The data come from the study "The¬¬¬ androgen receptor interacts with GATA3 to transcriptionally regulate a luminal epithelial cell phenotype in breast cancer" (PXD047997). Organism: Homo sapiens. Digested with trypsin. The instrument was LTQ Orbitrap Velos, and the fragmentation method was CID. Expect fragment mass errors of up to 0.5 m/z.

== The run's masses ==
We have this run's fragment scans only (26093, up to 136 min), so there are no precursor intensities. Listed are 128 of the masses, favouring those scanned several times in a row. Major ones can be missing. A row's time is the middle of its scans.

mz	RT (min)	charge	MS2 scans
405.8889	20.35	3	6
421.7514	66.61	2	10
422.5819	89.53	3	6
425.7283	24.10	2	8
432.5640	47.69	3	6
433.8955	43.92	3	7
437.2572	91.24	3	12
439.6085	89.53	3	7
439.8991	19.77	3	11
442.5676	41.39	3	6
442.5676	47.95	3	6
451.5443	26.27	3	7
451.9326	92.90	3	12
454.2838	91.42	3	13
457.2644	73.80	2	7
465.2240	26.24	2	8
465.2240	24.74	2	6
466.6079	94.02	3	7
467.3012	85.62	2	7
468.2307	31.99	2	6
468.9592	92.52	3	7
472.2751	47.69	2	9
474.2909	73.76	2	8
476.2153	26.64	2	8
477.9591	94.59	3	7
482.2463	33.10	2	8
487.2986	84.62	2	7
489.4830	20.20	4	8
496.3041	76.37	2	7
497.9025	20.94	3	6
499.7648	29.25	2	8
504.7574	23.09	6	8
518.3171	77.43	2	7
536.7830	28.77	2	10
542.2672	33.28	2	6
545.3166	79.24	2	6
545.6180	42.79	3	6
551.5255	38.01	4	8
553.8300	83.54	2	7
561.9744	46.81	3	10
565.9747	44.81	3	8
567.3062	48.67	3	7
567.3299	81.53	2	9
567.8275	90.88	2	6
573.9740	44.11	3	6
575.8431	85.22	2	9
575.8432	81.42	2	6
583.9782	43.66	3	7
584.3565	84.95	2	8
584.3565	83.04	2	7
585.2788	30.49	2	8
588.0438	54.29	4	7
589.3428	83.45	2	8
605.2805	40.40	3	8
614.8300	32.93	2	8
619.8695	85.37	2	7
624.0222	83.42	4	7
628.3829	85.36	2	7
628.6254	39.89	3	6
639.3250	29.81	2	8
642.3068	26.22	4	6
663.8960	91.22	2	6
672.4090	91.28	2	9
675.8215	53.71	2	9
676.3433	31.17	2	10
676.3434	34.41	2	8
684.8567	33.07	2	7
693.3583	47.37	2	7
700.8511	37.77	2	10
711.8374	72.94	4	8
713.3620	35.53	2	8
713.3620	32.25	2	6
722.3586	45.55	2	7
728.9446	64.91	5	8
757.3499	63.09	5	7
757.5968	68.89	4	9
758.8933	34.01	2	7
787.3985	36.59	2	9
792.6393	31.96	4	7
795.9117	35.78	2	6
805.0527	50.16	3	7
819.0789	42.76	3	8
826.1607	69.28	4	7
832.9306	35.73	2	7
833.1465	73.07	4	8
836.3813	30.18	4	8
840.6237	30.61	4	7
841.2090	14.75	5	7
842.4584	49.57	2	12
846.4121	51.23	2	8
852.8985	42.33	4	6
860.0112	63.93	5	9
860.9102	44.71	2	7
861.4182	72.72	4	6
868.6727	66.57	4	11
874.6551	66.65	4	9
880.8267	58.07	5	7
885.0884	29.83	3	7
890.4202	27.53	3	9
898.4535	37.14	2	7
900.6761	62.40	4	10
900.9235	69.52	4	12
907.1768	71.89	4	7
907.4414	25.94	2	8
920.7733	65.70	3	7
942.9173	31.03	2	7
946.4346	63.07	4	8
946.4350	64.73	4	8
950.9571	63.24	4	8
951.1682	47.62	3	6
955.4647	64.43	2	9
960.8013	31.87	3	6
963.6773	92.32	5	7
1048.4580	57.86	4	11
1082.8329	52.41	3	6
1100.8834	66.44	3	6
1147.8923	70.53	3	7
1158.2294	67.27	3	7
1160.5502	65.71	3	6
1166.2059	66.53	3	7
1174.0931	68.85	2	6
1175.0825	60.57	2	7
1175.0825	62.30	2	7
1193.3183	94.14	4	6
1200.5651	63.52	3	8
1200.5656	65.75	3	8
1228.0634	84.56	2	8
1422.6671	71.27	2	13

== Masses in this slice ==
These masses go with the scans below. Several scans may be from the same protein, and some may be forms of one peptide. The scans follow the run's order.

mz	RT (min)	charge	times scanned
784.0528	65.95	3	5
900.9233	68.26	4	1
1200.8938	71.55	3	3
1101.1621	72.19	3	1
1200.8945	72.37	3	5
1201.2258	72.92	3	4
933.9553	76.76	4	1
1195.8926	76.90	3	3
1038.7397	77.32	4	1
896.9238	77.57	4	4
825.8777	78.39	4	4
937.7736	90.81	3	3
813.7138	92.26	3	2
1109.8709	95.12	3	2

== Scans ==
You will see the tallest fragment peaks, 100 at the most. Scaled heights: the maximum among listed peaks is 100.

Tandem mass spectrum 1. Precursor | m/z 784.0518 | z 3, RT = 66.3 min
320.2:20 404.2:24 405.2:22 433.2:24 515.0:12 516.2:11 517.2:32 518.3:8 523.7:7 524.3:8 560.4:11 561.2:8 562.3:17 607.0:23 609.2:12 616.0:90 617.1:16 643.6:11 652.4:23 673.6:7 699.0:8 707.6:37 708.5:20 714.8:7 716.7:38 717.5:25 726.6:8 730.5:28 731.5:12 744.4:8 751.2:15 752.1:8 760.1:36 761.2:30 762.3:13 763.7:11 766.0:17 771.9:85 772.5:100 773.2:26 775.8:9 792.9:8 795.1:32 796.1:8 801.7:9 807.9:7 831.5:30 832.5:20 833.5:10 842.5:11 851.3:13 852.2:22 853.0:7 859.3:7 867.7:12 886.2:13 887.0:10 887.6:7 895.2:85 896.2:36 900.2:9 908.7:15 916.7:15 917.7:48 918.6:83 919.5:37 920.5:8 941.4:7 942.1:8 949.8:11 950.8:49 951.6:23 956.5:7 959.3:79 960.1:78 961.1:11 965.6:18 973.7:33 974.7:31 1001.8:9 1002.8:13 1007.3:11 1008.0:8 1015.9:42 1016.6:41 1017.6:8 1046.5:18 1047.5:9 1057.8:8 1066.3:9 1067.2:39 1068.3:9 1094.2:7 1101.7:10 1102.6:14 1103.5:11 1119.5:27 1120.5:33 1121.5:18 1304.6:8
Marked peaks: 404.2 y4, 517.2 y5, 730.5 y7, 831.5 y8, 918.6 y9, 1046.5 y10, 523.7 y10^2, 616.0 y12^2, 673.6 y13^2, 795.1 y15^2, 851.3 y16^2, 895.2 y17^2, 959.3 y18^2, 1015.9 y19^2, 320.2 b3, 433.2 b4, 562.3 b5, 1120.5 b10, 609.2 b11^2, 1304.6 b12, 716.7 b13^2, 917.7 b17^2, 973.7 b18^2, 1002.8 b19^2, 1067.2 b20^2, 744.4 b7-18, 1102.6 b21^2 or b10-18, 518.3 y5 13C, 731.5 y7 13C, 832.5 y8 13C, 919.5 y9 13C, 1047.5 y10 13C, 1121.5 b10 13C
Best match: N[Deamidated]GFIQ[Deamidated]SLKDDPSQSTNVLGEAK
Conf.: probable
Alternative assignments: N[Deamidated]GFIQSLKDDPSQ[Deamidated]STNVLGEAK, outside chance
From: Immunoglobulin G-binding protein A (spa, P38507, Staphylococcus aureus), a common contaminant

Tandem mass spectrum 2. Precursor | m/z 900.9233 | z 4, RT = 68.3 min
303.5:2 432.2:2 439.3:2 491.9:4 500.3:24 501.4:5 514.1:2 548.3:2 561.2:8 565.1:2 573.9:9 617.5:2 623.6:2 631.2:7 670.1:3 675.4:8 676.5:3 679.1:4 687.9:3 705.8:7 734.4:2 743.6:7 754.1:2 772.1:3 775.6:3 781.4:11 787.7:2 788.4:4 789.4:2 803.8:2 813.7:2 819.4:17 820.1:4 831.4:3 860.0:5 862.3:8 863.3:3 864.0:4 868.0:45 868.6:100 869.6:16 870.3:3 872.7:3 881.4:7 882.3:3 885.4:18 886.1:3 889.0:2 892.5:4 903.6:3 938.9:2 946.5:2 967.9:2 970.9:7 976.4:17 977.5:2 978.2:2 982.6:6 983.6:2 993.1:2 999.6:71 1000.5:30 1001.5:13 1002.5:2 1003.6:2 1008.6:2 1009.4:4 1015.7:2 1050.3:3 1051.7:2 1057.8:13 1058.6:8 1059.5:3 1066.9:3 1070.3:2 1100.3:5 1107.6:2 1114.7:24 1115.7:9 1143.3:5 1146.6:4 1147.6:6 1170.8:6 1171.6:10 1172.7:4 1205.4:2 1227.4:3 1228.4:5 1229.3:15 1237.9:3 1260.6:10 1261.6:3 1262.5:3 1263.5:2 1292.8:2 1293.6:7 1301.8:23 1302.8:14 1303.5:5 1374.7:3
Marked peaks: 432.2 y3, 561.2 y4, 675.4 y5, 788.4 y6, 1146.6 y9, 1374.7 y11, 514.1 b5, 903.6 b8, 1260.6 b11, 993.1 b17^2, 1057.8 b18^2, 819.4 b21^3, 1301.8 b22^2, 868.0 b22^3, 976.4 b25^3, 500.3 y8^2 or b9-18^2, 885.4 b8-18 or y7-17, 999.6 y8 or y16^2, 676.5 y5 13C, 789.4 y6 13C
Best match: ADAQQNKFNKDQQSAFYEILN[Deamidated]M[Oxidation]PNLNEEQR
Conf.: uncertain
Alternative assignments: ADAQQNKFNKDQQSAFYEILNM[Oxidation]PN[Deamidated]LNEEQR, outside chance; ADAQQNKFN[Deamidated]KDQQSAFYEILNM[Oxidation]PNLNEEQR, outside chance; ADAQQNKFNKDQQ[Deamidated]SAFYEILNM[Oxidation]PNLNEEQR, outside chance
From: Immunoglobulin G-binding protein A (spa, P38507, Staphylococcus aureus), a common contaminant, if the peptide is right

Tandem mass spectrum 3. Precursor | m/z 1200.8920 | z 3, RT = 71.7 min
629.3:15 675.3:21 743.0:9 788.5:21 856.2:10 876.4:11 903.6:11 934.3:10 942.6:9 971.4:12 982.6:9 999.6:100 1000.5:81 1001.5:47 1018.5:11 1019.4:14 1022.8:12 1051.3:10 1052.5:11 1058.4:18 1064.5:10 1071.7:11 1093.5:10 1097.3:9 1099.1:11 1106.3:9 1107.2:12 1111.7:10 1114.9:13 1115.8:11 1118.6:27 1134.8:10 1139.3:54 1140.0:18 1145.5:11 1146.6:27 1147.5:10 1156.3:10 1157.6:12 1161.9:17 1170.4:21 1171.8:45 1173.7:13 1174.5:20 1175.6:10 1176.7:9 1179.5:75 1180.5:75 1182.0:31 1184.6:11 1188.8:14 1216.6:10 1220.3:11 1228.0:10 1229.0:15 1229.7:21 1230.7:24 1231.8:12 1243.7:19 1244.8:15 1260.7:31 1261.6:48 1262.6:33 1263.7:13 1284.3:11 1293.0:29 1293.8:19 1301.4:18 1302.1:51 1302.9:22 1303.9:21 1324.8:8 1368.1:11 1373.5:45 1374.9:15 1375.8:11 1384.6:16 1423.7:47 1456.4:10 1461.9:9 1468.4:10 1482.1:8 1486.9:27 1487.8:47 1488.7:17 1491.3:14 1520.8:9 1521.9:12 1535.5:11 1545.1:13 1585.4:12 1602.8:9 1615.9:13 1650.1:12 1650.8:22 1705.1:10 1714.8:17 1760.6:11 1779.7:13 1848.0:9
Marked peaks: 675.3 y5, 788.5 y6, 999.6 y8, 1146.6 y9, 1261.6 y10, 1487.8 y12, 1779.7 y14, 1107.2 y18^2, 1139.3 y28^3, 1145.5 b10, 1260.7 b11, 1302.1 b22^2, 1520.8 b26^2, 1585.4 b27^2, 982.6 y8-17, 1243.7 b11-17 or y10-18, 1000.5 y8 13C, 1147.5 y9 13C, 1262.6 y10 13C, 1488.7 y12 13C
Best match: ADAQQNKFNKDQQSAFYEILN[Deamidated]M[Oxidation]PNLNEEQR
Conf.: outside chance
Alternative assignments: ADAQQN[Deamidated]KFNKDQQSAFYEILNM[Oxidation]PNLNEEQR, outside chance; ADAQQNKFNKDQQSAFYEILNM[Oxidation]PN[Deamidated]LNEEQR, outside chance; ADAQ[Deamidated]QNKFNKDQQSAFYEILNM[Oxidation]PNLNEEQR, outside chance
From: Immunoglobulin G-binding protein A (spa, P38507, Staphylococcus aureus), a common contaminant, if the peptide is right

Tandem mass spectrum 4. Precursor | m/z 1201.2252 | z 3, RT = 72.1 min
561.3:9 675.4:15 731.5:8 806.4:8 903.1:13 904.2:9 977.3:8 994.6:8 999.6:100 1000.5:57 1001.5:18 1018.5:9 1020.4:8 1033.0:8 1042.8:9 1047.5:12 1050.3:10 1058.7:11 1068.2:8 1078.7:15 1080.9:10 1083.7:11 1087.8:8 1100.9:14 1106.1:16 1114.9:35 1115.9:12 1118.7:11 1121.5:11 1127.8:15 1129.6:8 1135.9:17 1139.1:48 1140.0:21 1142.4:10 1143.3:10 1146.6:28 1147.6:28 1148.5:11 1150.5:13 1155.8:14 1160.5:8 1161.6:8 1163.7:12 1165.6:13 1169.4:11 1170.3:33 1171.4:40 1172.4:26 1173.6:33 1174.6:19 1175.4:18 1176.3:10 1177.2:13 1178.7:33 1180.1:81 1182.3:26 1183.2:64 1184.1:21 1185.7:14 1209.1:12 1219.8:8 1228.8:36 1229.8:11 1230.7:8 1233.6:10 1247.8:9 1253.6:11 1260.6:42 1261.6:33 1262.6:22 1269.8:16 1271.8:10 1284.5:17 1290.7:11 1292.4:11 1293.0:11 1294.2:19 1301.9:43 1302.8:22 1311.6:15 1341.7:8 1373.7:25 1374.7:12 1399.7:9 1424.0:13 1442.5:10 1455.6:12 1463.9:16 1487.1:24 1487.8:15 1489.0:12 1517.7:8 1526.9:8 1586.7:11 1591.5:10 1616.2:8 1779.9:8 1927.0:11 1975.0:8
Marked peaks: 561.3 y4, 675.4 y5, 1147.6 y9, 1374.7 y11, 1487.8 y12, 1779.9 y14, 1927.0 y15, 999.6 y16^2, 1228.8 y20^2, 1018.5 b9, 1146.6 b10, 1517.7 b13, 1114.9 b19^2, 1301.9 b22^2, 903.1 b16-18^2, 1233.6 a11, 1171.4 y19^2 or b20^2, 1261.6 y10 or b11, 1148.5 y9 13C, 1489.0 y12 13C
Best match: ADAQQN[Deamidated]KFNKDQQSAFYEILNM[Oxidation]PN[Deamidated]LNEEQR
Conf.: outside chance
Alternative assignments: ADAQQN[Deamidated]KFNKDQQSAFYEILNM[Oxidation]PNLN[Deamidated]EEQR, outside chance; ADAQ[Deamidated]QNKFNKDQQSAFYEILNM[Oxidation]PN[Deamidated]LNEEQR, outside chance; ADAQQNKFN[Deamidated]KDQQ[Deamidated]SAFYEILNM[Oxidation]PNLNEEQR, outside chance
From: Immunoglobulin G-binding protein A (spa, P38507, Staphylococcus aureus), a common contaminant, if the peptide is right

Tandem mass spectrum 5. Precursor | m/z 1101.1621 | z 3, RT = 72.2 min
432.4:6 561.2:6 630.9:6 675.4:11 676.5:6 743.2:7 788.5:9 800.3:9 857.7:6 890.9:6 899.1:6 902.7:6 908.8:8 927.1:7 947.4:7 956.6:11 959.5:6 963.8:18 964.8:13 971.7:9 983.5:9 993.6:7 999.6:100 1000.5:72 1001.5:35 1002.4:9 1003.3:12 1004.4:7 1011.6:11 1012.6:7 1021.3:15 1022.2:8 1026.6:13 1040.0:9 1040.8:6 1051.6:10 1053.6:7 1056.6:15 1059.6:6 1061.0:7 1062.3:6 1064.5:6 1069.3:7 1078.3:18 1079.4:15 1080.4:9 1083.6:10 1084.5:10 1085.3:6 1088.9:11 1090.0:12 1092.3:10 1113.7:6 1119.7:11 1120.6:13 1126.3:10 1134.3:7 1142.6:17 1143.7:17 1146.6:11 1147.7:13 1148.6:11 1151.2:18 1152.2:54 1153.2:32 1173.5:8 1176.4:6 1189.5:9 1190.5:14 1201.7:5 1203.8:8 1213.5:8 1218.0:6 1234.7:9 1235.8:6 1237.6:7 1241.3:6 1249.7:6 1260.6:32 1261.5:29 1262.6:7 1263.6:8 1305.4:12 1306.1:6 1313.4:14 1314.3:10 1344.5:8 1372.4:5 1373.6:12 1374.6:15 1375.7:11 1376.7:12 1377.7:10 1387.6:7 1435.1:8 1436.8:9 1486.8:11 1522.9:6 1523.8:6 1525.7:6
Marked peaks: 561.2 y4, 675.4 y5, 788.5 y6, 1146.6 y9, 1260.6 y10, 630.9 y10^2, 1373.6 y11, 1486.8 y12, 1056.6 y17^2, 1120.6 y18^2, 1249.7 y20^2, 1062.3 b9, 1190.5 b10, 1376.7 b12, 1021.3 b17^2, 1078.3 b18^2, 1152.2 b19^2, 1173.5 b10-17, 676.5 y5 13C, 1261.5 y10 13C, 1377.7 b12 13C
Best match: ADNNFNKEQ[Deamidated]QN[Deamidated]AFYEILNM[Oxidation]PNLNEEQR
Conf.: outside chance
Alternative assignments: ADN[Deamidated]NFNKEQQN[Deamidated]AFYEILNM[Oxidation]PNLNEEQR, outside chance; ADNN[Deamidated]FNKEQQN[Deamidated]AFYEILNM[Oxidation]PNLNEEQR, outside chance; ADNNFN[Deamidated]KEQQN[Deamidated]AFYEILNM[Oxidation]PNLNEEQR, outside chance
From: Immunoglobulin G-binding protein A (spa, P38507, Staphylococcus aureus), a common contaminant, if the peptide is right

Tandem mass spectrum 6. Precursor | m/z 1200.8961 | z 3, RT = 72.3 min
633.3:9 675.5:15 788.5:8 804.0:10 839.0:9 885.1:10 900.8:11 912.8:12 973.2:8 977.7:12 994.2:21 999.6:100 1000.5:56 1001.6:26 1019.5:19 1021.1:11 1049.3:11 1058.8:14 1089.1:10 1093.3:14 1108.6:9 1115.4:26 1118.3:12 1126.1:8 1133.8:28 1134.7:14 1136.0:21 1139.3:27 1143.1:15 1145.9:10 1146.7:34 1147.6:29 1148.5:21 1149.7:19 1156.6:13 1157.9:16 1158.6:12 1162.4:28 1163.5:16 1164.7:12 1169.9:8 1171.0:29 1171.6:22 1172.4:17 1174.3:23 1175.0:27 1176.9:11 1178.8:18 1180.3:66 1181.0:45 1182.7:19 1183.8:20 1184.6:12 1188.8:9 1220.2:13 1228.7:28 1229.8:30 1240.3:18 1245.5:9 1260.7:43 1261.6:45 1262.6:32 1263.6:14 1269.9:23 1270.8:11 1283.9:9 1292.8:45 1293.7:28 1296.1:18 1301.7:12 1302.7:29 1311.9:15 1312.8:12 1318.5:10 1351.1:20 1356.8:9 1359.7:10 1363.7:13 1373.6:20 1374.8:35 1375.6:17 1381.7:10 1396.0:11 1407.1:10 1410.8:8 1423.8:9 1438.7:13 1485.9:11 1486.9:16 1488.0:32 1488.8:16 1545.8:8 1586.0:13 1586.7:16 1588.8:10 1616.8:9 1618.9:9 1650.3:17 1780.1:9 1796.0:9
Marked peaks: 675.5 y5, 788.5 y6, 1146.7 y9, 1261.6 y10, 1374.8 y11, 1488.0 y12, 1616.8 y13, 1780.1 y14, 1292.8 y21^2, 1260.7 b11, 1301.7 b22^2, 1356.8 y11-18, 999.6 y8 or y16^2, 1171.0 b20^2 or y19^2, 1147.6 y9 13C, 1262.6 y10 13C, 1375.6 y11 13C, 1488.8 y12 13C
Best match: ADAQQNKFNKDQQSAFYEILN[Deamidated]M[Oxidation]PNLNEEQR
Conf.: uncertain
Alternative assignments: ADAQQNKFNKDQQSAFYEILNM[Oxidation]PN[Deamidated]LNEEQR, outside chance
From: Immunoglobulin G-binding protein A (spa, P38507, Staphylococcus aureus), a common contaminant, if the peptide is right

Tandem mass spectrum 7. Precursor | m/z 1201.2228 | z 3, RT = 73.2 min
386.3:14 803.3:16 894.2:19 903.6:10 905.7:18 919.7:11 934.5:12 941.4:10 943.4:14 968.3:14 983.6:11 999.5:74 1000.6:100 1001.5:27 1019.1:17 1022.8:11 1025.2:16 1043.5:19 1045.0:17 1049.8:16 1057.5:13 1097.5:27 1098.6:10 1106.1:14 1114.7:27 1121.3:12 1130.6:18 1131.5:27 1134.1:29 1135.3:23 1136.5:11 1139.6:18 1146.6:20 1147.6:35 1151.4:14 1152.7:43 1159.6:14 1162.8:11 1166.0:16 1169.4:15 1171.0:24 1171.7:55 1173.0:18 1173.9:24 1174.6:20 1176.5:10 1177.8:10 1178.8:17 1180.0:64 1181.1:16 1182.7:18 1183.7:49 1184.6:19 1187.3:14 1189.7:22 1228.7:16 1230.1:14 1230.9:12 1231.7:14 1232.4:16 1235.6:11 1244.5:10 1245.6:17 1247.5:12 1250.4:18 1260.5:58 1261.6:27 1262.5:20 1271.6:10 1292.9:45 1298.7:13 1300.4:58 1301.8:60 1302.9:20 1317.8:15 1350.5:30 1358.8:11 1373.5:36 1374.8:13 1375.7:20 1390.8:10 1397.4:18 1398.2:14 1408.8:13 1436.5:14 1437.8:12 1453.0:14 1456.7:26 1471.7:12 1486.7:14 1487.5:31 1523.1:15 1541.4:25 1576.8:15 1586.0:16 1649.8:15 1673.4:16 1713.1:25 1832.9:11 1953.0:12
Marked peaks: 1000.6 y8, 1147.6 y9, 1375.7 y11, 1043.5 y17^2, 1171.7 y19^2, 1487.5 y24^2, 1139.6 y28^3, 1177.8 y29^3, 386.3 b4, 1260.5 b11, 1057.5 b18^2, 1171.0 b20^2, 1301.8 b22^2, 1586.0 b27^2, 1130.6 y9-17, 1245.6 y10-17, 1471.7 y12-17, 903.6 b8 or y7, 999.5 b9-18 or y16^2, 1292.9 b22-18^2 or y21^2, 1350.5 y22^2 or b23^2, 1001.5 y8 13C, 1261.6 b11 13C
Best match: ADAQQNKFNKDQQSAFYEILN[Deamidated]M[Oxidation]PNLN[Deamidated]EEQR
Conf.: outside chance
Alternative assignments: ADAQQNKFNKDQQSAFYEILN[Deamidated]M[Oxidation]PNLNEEQ[Deamidated]R, outside chance; ADAQQNKFNKDQQSAFYEILN[Deamidated]M[Oxidation]PN[Deamidated]LNEEQR, outside chance; ADAQQNKFN[Deamidated]KDQ[Deamidated]QSAFYEILNM[Oxidation]PNLNEEQR, outside chance
From: Immunoglobulin G-binding protein A (spa, P38507, Staphylococcus aureus), a common contaminant, if the peptide is right

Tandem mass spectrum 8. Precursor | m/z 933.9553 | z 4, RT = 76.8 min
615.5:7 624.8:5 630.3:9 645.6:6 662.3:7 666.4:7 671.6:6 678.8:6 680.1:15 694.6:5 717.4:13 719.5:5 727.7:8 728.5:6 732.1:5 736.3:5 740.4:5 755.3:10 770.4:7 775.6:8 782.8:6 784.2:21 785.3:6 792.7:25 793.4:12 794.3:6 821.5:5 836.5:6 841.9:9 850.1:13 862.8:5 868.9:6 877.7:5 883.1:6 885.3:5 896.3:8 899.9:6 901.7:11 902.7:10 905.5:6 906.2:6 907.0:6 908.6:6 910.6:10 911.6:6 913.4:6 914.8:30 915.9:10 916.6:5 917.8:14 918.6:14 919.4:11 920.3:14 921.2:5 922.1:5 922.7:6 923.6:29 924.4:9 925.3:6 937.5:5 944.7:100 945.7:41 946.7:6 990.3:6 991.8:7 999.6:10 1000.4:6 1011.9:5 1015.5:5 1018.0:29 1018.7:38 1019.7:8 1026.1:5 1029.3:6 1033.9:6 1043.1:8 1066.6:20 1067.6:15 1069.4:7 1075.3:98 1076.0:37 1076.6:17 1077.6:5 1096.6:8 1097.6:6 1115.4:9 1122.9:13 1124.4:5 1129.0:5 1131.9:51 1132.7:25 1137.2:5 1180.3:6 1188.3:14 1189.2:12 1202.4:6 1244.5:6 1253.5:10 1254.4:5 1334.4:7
Marked peaks: 944.7 y16^2, 630.3 y16^3, 1018.0 y17^2, 1075.3 y18^2, 1131.9 y19^2, 1188.3 y20^2, 1115.4 y28^3, 1066.6 b9, 680.1 b11^2, 850.1 b14^2, 923.6 b15^2, 1076.6 b18-18^2, 717.4 y6-18 or y18^3, 1067.6 b9 13C
Best match: FNKDQQSAFYEILNM[Oxidation]PNLNEEQRN[Deamidated]GFIQSLK
Conf.: uncertain
Alternative assignments: FNKDQQSAFYEILNM[Oxidation]PNLN[Deamidated]EEQRNGFIQSLK, outside chance; FNKDQQSAFYEILNM[Oxidation]PNLNEEQRNGFIQ[Deamidated]SLK, outside chance; FNKDQQSAFYEILNM[Oxidation]PN[Deamidated]LNEEQRNGFIQSLK, outside chance
From: Immunoglobulin G-binding protein A (spa, P38507, Staphylococcus aureus), a common contaminant

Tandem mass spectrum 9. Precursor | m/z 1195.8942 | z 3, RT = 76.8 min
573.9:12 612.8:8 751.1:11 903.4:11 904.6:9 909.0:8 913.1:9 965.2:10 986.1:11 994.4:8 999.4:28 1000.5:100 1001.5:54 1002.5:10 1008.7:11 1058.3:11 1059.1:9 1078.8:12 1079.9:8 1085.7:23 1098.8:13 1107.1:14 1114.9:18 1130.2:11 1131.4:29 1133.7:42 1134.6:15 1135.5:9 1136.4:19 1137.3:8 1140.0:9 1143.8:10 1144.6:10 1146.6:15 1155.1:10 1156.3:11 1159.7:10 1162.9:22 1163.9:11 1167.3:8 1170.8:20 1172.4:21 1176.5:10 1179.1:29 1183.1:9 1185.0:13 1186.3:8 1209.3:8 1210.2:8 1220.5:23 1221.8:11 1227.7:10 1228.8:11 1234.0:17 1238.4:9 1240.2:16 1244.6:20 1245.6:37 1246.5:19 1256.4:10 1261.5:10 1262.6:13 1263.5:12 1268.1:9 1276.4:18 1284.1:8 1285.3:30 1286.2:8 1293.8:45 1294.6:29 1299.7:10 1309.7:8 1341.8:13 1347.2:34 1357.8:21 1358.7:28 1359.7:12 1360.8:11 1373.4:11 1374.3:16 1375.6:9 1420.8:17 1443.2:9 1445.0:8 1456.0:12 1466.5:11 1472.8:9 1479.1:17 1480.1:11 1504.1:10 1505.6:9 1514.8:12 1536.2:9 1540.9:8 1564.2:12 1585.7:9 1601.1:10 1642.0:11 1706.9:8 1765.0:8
Marked peaks: 903.4 y7, 1000.5 y8, 1131.4 y9, 1245.6 y10, 1358.7 y11, 1536.2 y25^2, 1146.6 b10, 573.9 b10^2, 1261.5 b11, 1058.3 b18^2, 1293.8 b22^2, 1456.0 b25^2, 1244.6 b11-17, 1001.5 y8 13C, 1246.5 y10 13C, 1359.7 y11 13C
Best match: ADAQ[Deamidated]QNKFNKDQQSAFYEILNMPNLN[Deamidated]EEQR
Conf.: outside chance
Alternative assignments: ADAQQ[Deamidated]NKFNKDQQSAFYEILNMPNLN[Deamidated]EEQR, outside chance; ADAQ[Deamidated]QNKFNKDQQSAFYEILNMPN[Deamidated]LNEEQR, outside chance; ADAQQ[Deamidated]NKFNKDQQSAFYEILNMPN[Deamidated]LNEEQR, outside chance
From: Immunoglobulin G-binding protein A (spa, P38507, Staphylococcus aureus), a common contaminant, if the peptide is right

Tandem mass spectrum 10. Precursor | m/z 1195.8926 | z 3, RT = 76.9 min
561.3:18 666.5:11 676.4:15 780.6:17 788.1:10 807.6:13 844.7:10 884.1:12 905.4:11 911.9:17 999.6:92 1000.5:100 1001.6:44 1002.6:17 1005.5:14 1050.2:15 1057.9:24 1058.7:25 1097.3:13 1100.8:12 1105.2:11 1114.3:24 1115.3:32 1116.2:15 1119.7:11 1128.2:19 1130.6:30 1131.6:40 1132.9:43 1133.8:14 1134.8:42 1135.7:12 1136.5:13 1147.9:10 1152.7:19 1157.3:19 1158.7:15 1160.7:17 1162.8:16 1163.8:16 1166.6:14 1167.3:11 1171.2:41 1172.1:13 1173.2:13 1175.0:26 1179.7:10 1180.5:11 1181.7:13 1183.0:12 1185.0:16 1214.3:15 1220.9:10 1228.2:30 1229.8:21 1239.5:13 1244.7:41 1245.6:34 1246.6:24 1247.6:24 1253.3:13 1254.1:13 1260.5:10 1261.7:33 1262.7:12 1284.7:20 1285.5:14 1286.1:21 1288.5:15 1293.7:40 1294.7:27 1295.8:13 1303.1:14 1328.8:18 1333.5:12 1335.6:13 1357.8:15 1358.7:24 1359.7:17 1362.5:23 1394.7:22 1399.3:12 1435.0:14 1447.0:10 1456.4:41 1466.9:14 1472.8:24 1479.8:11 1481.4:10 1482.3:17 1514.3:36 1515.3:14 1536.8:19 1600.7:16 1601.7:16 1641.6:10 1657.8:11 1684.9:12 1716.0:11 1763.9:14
Marked peaks: 561.3 y4, 676.4 y5, 1000.5 y8, 1131.6 y9, 1245.6 y10, 1358.7 y11, 1763.9 y14, 1220.9 y20^2, 1479.8 y24^2, 1536.8 y25^2, 1261.7 b11, 911.9 b16^2, 1171.2 b20^2, 1228.2 b21^2, 1293.7 b22^2, 1399.3 b24^2, 1657.8 b15-18, 1284.7 y21^2 or b22-18^2, 1600.7 y13 or y26^2, 1001.6 y8 13C, 1246.6 y10 13C, 1262.7 b11 13C, 1359.7 y11 13C
Best match: ADAQQNKFN[Deamidated]KDQQSAFYEILNMPNLN[Deamidated]EEQR
Conf.: outside chance
Alternative assignments: ADAQQNKFNKDQQ[Deamidated]SAFYEILNMPNLN[Deamidated]EEQR, outside chance; ADAQQNKFN[Deamidated]KDQQSAFYEILNMPN[Deamidated]LNEEQR, outside chance; ADAQQNKFNKDQ[Deamidated]QSAFYEILNMPNLN[Deamidated]EEQR, outside chance
From: Immunoglobulin G-binding protein A (spa, P38507, Staphylococcus aureus), a common contaminant, if the peptide is right

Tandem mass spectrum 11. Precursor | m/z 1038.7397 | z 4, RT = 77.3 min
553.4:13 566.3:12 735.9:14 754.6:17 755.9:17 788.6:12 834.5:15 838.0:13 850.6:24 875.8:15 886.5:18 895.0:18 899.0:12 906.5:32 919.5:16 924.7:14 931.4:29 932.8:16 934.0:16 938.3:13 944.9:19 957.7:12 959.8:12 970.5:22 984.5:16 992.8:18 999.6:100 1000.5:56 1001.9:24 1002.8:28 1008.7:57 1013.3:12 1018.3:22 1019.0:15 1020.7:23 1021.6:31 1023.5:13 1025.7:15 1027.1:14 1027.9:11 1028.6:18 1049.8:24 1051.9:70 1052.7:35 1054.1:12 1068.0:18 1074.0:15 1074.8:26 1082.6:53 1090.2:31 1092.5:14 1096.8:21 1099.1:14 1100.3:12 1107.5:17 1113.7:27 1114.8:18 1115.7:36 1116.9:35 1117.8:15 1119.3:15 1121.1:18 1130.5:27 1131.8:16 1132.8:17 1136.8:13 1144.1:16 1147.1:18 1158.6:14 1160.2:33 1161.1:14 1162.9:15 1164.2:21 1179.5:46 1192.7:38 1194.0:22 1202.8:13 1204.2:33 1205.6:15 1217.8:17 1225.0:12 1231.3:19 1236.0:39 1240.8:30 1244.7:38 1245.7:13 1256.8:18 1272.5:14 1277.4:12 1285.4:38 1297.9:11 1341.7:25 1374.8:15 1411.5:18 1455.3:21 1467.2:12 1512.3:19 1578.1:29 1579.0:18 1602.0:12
Marked peaks: -
Best match: unknown

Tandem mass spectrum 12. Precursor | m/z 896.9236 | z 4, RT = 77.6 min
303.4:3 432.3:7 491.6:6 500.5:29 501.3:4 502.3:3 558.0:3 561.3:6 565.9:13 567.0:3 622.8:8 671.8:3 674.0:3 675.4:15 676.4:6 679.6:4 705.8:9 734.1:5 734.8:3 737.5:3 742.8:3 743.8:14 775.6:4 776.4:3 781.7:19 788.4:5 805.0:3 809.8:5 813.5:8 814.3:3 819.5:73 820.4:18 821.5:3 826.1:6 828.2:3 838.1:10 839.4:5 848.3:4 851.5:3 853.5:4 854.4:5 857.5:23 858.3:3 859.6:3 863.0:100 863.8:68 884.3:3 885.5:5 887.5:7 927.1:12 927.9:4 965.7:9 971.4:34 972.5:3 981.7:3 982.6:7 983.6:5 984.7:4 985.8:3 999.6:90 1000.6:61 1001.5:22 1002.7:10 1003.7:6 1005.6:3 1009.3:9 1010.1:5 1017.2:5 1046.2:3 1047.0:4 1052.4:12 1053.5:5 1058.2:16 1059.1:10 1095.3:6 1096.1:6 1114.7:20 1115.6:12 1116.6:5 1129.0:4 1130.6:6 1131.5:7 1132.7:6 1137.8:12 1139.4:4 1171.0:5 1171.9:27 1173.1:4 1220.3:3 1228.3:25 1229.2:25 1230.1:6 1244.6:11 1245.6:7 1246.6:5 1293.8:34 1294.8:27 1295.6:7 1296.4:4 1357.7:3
Marked peaks: 432.3 y3, 561.3 y4, 675.4 y5, 788.4 y6, 999.6 y8, 500.5 y8^2, 1130.6 y9, 565.9 y9^2, 1244.6 y10, 1357.7 y11, 1171.9 y29^3, 1058.2 b18^2, 705.8 b18^3, 1114.7 b19^2, 1228.3 b21^2, 819.5 b21^3, 1293.8 b22^2, 863.0 b22^3, 1009.3 b26^3, 1137.8 b29^3, 676.4 y5 13C, 1000.6 y8 13C, 1245.6 y10 13C
Best match: ADAQQN[Deamidated]KFNKDQQSAFYEILNMPNLNEEQR
Conf.: outside chance
Alternative assignments: ADAQQNKFNKDQ[Deamidated]QSAFYEILNMPNLNEEQR, outside chance; ADAQQNKFNKDQQ[Deamidated]SAFYEILNMPNLNEEQR, outside chance; ADAQQNKFN[Deamidated]KDQQSAFYEILNMPNLNEEQR, outside chance
From: Immunoglobulin G-binding protein A (spa, P38507, Staphylococcus aureus), a common contaminant, if the peptide is right

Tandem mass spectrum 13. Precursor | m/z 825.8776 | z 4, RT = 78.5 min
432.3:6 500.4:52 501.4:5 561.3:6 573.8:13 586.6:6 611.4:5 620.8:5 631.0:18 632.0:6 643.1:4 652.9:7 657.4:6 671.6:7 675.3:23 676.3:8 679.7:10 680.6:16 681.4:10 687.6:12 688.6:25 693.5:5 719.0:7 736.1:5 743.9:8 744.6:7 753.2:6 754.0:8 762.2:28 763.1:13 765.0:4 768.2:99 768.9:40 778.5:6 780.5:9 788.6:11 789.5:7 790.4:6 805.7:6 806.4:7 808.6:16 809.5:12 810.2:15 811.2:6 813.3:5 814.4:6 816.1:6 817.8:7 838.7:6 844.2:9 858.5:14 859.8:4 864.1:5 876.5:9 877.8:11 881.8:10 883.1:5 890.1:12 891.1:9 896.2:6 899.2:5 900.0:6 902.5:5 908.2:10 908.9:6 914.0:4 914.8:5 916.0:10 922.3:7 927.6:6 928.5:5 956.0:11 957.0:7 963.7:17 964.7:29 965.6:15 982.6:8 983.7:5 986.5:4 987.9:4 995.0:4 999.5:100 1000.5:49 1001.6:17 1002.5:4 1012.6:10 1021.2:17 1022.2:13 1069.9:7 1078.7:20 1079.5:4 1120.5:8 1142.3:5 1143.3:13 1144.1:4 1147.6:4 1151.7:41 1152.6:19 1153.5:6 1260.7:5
Marked peaks: 432.3 y3, 561.3 y4, 675.3 y5, 788.6 y6, 902.5 y7, 999.5 y8, 500.4 y8^2, 573.8 y9^2, 1260.7 y10, 631.0 y10^2, 743.9 y12^2, 808.6 y13^2, 890.1 y14^2, 963.7 y15^2, 1120.5 y18^2, 688.6 b12^2, 762.2 b13^2, 964.7 b16^2, 1021.2 b17^2, 1151.7 b19^2, 789.5 y6 13C, 1000.5 y8 13C
Best match: ADNNFNKEQQN[Deamidated]AFYEILNM[Oxidation]PNLNEEQR
Conf.: uncertain
Alternative assignments: ADNNFNKEQQ[Deamidated]NAFYEILNM[Oxidation]PNLNEEQR, outside chance; ADNNFNKEQ[Deamidated]QNAFYEILNM[Oxidation]PNLNEEQR, outside chance; ADNNFN[Deamidated]KEQQNAFYEILNM[Oxidation]PNLNEEQR, outside chance
From: Immunoglobulin G-binding protein A (spa, P38507, Staphylococcus aureus), a common contaminant, if the peptide is right

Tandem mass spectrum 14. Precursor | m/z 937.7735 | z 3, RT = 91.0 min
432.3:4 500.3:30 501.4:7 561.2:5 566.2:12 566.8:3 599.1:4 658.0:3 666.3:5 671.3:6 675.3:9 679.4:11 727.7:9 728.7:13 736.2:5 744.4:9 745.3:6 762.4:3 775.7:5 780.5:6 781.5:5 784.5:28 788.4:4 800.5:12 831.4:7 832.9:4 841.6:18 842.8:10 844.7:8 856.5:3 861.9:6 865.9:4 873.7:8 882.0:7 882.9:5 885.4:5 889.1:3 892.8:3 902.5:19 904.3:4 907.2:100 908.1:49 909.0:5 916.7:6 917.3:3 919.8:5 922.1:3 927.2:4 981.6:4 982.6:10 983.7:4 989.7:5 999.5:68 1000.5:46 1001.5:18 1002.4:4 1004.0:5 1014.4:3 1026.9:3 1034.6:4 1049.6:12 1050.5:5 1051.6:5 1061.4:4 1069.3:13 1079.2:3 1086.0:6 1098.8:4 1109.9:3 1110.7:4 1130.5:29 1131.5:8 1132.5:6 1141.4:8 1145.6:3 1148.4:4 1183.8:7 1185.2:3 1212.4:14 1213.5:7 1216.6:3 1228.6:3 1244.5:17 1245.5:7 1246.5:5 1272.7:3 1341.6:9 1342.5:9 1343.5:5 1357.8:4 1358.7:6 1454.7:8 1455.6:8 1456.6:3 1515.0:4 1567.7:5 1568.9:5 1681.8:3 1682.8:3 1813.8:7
Marked peaks: 432.3 y3, 561.2 y4, 675.3 y5, 788.4 y6, 999.5 y8, 500.3 y8^2, 1130.5 y9, 566.2 y9^2, 1244.5 y10, 1357.8 y11, 679.4 y11^2, 800.5 y13^2, 882.0 y14^2, 1034.6 y17^2, 744.4 b6, 831.4 b7, 1049.6 b9, 1212.4 b10, 1341.6 b11, 1454.7 b12, 727.7 b12^2, 1567.7 b13, 784.5 b13^2, 1681.8 b14, 841.6 b14^2, 907.2 b15^2, 1069.3 b18^2, 902.5 y7 or b8, 1000.5 y8 13C, 1050.5 b9 13C, 1131.5 y9 13C, 1213.5 b10 13C, 1245.5 y10 13C, 1342.5 b11 13C, 1455.6 b12 13C, 1568.9 b13 13C, 1682.8 b14 13C
Best match: FN[Ammonia-loss]KDQQSAFYEILNMPNLNEEQR
Conf.: outside chance
Alternative assignments: FNKDQ[Ammonia-loss]QSAFYEILNMPNLNEEQR, outside chance; FNKDQQ[Ammonia-loss]SAFYEILNMPNLNEEQR, outside chance
From: Immunoglobulin G-binding protein A (spa, P38507, Staphylococcus aureus), a common contaminant, if the peptide is right

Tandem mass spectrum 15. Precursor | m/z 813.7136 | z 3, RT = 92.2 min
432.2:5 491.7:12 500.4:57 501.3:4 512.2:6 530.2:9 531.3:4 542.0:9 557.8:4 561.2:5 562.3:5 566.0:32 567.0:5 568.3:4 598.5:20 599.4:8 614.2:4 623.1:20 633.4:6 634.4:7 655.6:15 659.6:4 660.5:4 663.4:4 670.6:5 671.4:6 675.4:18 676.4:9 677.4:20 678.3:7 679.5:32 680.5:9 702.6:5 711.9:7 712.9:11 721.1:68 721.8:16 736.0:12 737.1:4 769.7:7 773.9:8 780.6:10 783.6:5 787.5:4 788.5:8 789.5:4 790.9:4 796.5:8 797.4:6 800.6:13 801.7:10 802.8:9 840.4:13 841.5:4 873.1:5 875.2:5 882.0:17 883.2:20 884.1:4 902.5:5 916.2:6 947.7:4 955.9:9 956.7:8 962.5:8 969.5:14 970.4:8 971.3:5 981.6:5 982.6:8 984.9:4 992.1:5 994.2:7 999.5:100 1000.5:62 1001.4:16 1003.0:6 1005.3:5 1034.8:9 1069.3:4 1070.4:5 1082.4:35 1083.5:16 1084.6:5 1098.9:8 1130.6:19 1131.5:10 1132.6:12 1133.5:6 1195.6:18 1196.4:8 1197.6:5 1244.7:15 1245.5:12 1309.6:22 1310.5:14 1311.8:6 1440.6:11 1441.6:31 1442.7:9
Marked peaks: 432.2 y3, 675.4 y5, 788.5 y6, 902.5 y7, 999.5 y8, 500.4 y8^2, 1130.6 y9, 566.0 y9^2, 1244.7 y10, 623.1 y10^2, 679.5 y11^2, 736.0 y12^2, 800.6 y13^2, 882.0 y14^2, 955.9 y15^2, 1034.8 y17^2, 1098.9 y18^2, 530.2 b5, 677.4 b6, 840.4 b7, 969.5 b8, 1082.4 b9, 542.0 b9^2, 1195.6 b10, 598.5 b10^2, 1309.6 b11, 655.6 b11^2, 1440.6 b12, 721.1 b12^2, 883.2 b15^2, 981.6 y8-18, 512.2 b5-18, 531.3 b5 13C, 676.4 y5 13C, 678.3 b6 13C, 789.5 y6 13C, 841.5 b7 13C, 970.4 b8 13C, 1000.5 y8 13C, 1083.5 b9 13C, 1131.5 y9 13C, 1196.4 b10 13C, 1245.5 y10 13C, 1310.5 b11 13C
Best match: DQQSAFYEILNMPNLNEEQR
Conf.: secure
From: Immunoglobulin G-binding protein A (spa, P38507, Staphylococcus aureus), a common contaminant

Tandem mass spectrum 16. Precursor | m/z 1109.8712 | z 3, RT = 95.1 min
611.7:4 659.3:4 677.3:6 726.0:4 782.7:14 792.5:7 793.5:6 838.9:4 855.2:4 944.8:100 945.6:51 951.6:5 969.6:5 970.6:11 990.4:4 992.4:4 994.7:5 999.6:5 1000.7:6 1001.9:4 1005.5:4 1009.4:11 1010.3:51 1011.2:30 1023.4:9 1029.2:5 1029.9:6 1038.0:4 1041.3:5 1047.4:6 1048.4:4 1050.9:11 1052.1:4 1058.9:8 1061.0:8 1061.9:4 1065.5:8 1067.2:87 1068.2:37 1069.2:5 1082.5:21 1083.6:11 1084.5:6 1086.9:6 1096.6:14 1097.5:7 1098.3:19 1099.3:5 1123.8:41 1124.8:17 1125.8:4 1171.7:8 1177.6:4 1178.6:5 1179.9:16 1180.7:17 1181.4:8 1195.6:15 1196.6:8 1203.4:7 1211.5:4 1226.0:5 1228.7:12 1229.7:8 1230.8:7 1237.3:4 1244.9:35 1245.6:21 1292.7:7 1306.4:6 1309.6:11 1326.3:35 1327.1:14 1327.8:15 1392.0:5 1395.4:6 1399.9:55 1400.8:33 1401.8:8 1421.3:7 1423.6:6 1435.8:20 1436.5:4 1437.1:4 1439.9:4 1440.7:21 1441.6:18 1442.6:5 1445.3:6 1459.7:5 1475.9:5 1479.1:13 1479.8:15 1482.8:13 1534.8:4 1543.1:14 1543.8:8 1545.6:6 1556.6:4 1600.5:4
Against scan 15, this peptide measures about 888.47 Da heavier. Shared peaks include that scan's b6, b9, b10, b11 and b12. Moved by the same mass, divided by the ion's charge: that scan's y8^2 to 944.8 (y16^2 here), y9^2 to 1010.3 (y17^2 here), y10^2 to 1067.2 (y18^2 here), y11^2 to 1123.8 (y19^2 here), y12^2 to 1179.9 (y20^2 here).
Marked peaks: 792.5 y7, 782.7 y13^2, 838.9 y14^2, 944.8 y16^2, 1010.3 y17^2, 1067.2 y18^2, 1123.8 y19^2, 1179.9 y20^2, 1244.9 y21^2, 1326.3 y22^2, 1399.9 y23^2, 1479.1 y25^2, 1543.1 y26^2, 677.3 b6, 1082.5 b9, 1195.6 b10, 1309.6 b11, 1440.7 b12, 659.3 b6-18, 1065.5 b9-17, 1177.6 b10-18, 1178.6 b10-17, 1423.6 b12-17, 1083.6 b9 13C, 1196.6 b10 13C, 1441.6 b12 13C
Best match: DQQSAFYEILNMPNLNEEQRN[Deamidated]GFIQSLK
Conf.: favoured
Alternative assignments: DQQSAFYEILNMPNLN[Deamidated]EEQRNGFIQSLK, outside chance; DQQSAFYEILNMPNLNEEQ[Deamidated]RNGFIQSLK, outside chance; DQQSAFYEILNMPNLNEEQRNGFIQ[Deamidated]SLK, outside chance
From: Immunoglobulin G-binding protein A (spa, P38507, Staphylococcus aureus), a common contaminant

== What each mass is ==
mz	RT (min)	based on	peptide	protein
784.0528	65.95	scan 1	N[Deamidated]GFIQ[Deamidated]SLKDDPSQSTNVLGEAK (site uncertain)	spa of Staphylococcus aureus, a contaminant
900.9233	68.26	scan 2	ADAQQNKFNKDQQSAFYEILN[Deamidated]M[Oxidation]PNLNEEQR (only a guess)	spa of Staphylococcus aureus, a contaminant, if the peptide is right
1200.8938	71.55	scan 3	ADAQQNKFNKDQQSAFYEILN[Deamidated]M[Oxidation]PNLNEEQR (only a guess)	spa of Staphylococcus aureus, a contaminant, if the peptide is right
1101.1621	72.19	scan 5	ADNNFNKEQ[Deamidated]QN[Deamidated]AFYEILNM[Oxidation]PNLNEEQR (only a guess)	spa of Staphylococcus aureus, a contaminant, if the peptide is right
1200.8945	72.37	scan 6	ADAQQNKFNKDQQSAFYEILN[Deamidated]M[Oxidation]PNLNEEQR (uncertain)	spa of Staphylococcus aureus, a contaminant, if the peptide is right
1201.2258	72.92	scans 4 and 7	ADAQQNKFNKDQQSAFYEILN[Deamidated]M[Oxidation]PNLN[Deamidated]EEQR (only a guess)	spa of Staphylococcus aureus, a contaminant, if the peptide is right
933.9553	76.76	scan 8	FNKDQQSAFYEILNM[Oxidation]PNLNEEQRN[Deamidated]GFIQSLK (site uncertain)	spa of Staphylococcus aureus, a contaminant
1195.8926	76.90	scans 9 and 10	ADAQ[Deamidated]QNKFNKDQQSAFYEILNMPNLN[Deamidated]EEQR (only a guess)	spa of Staphylococcus aureus, a contaminant, if the peptide is right
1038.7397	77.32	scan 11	not assigned	-
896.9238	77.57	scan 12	ADAQQN[Deamidated]KFNKDQQSAFYEILNMPNLNEEQR (only a guess)	spa of Staphylococcus aureus, a contaminant, if the peptide is right
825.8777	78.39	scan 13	ADNNFNKEQQN[Deamidated]AFYEILNM[Oxidation]PNLNEEQR (only a guess)	spa of Staphylococcus aureus, a contaminant, if the peptide is right
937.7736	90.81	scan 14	FN[Ammonia-loss]KDQQSAFYEILNMPNLNEEQR (only a guess)	spa of Staphylococcus aureus, a contaminant, if the peptide is right
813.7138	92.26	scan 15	DQQSAFYEILNMPNLNEEQR	spa of Staphylococcus aureus, a contaminant
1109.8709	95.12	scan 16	DQQSAFYEILNMPNLNEEQRN[Deamidated]GFIQSLK (site uncertain)	spa of Staphylococcus aureus, a contaminant

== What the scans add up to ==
- Scans 1, 8, 15 and 16: 4 peptides of Immunoglobulin G-binding protein A (spa, P38507, Staphylococcus aureus), a common contaminant. These scans cover residues 100-144 of its 508 residues. Scans 2, 3, 4, 5, 6, 7, 9, 10, 12, 13 and 14 may belong here too.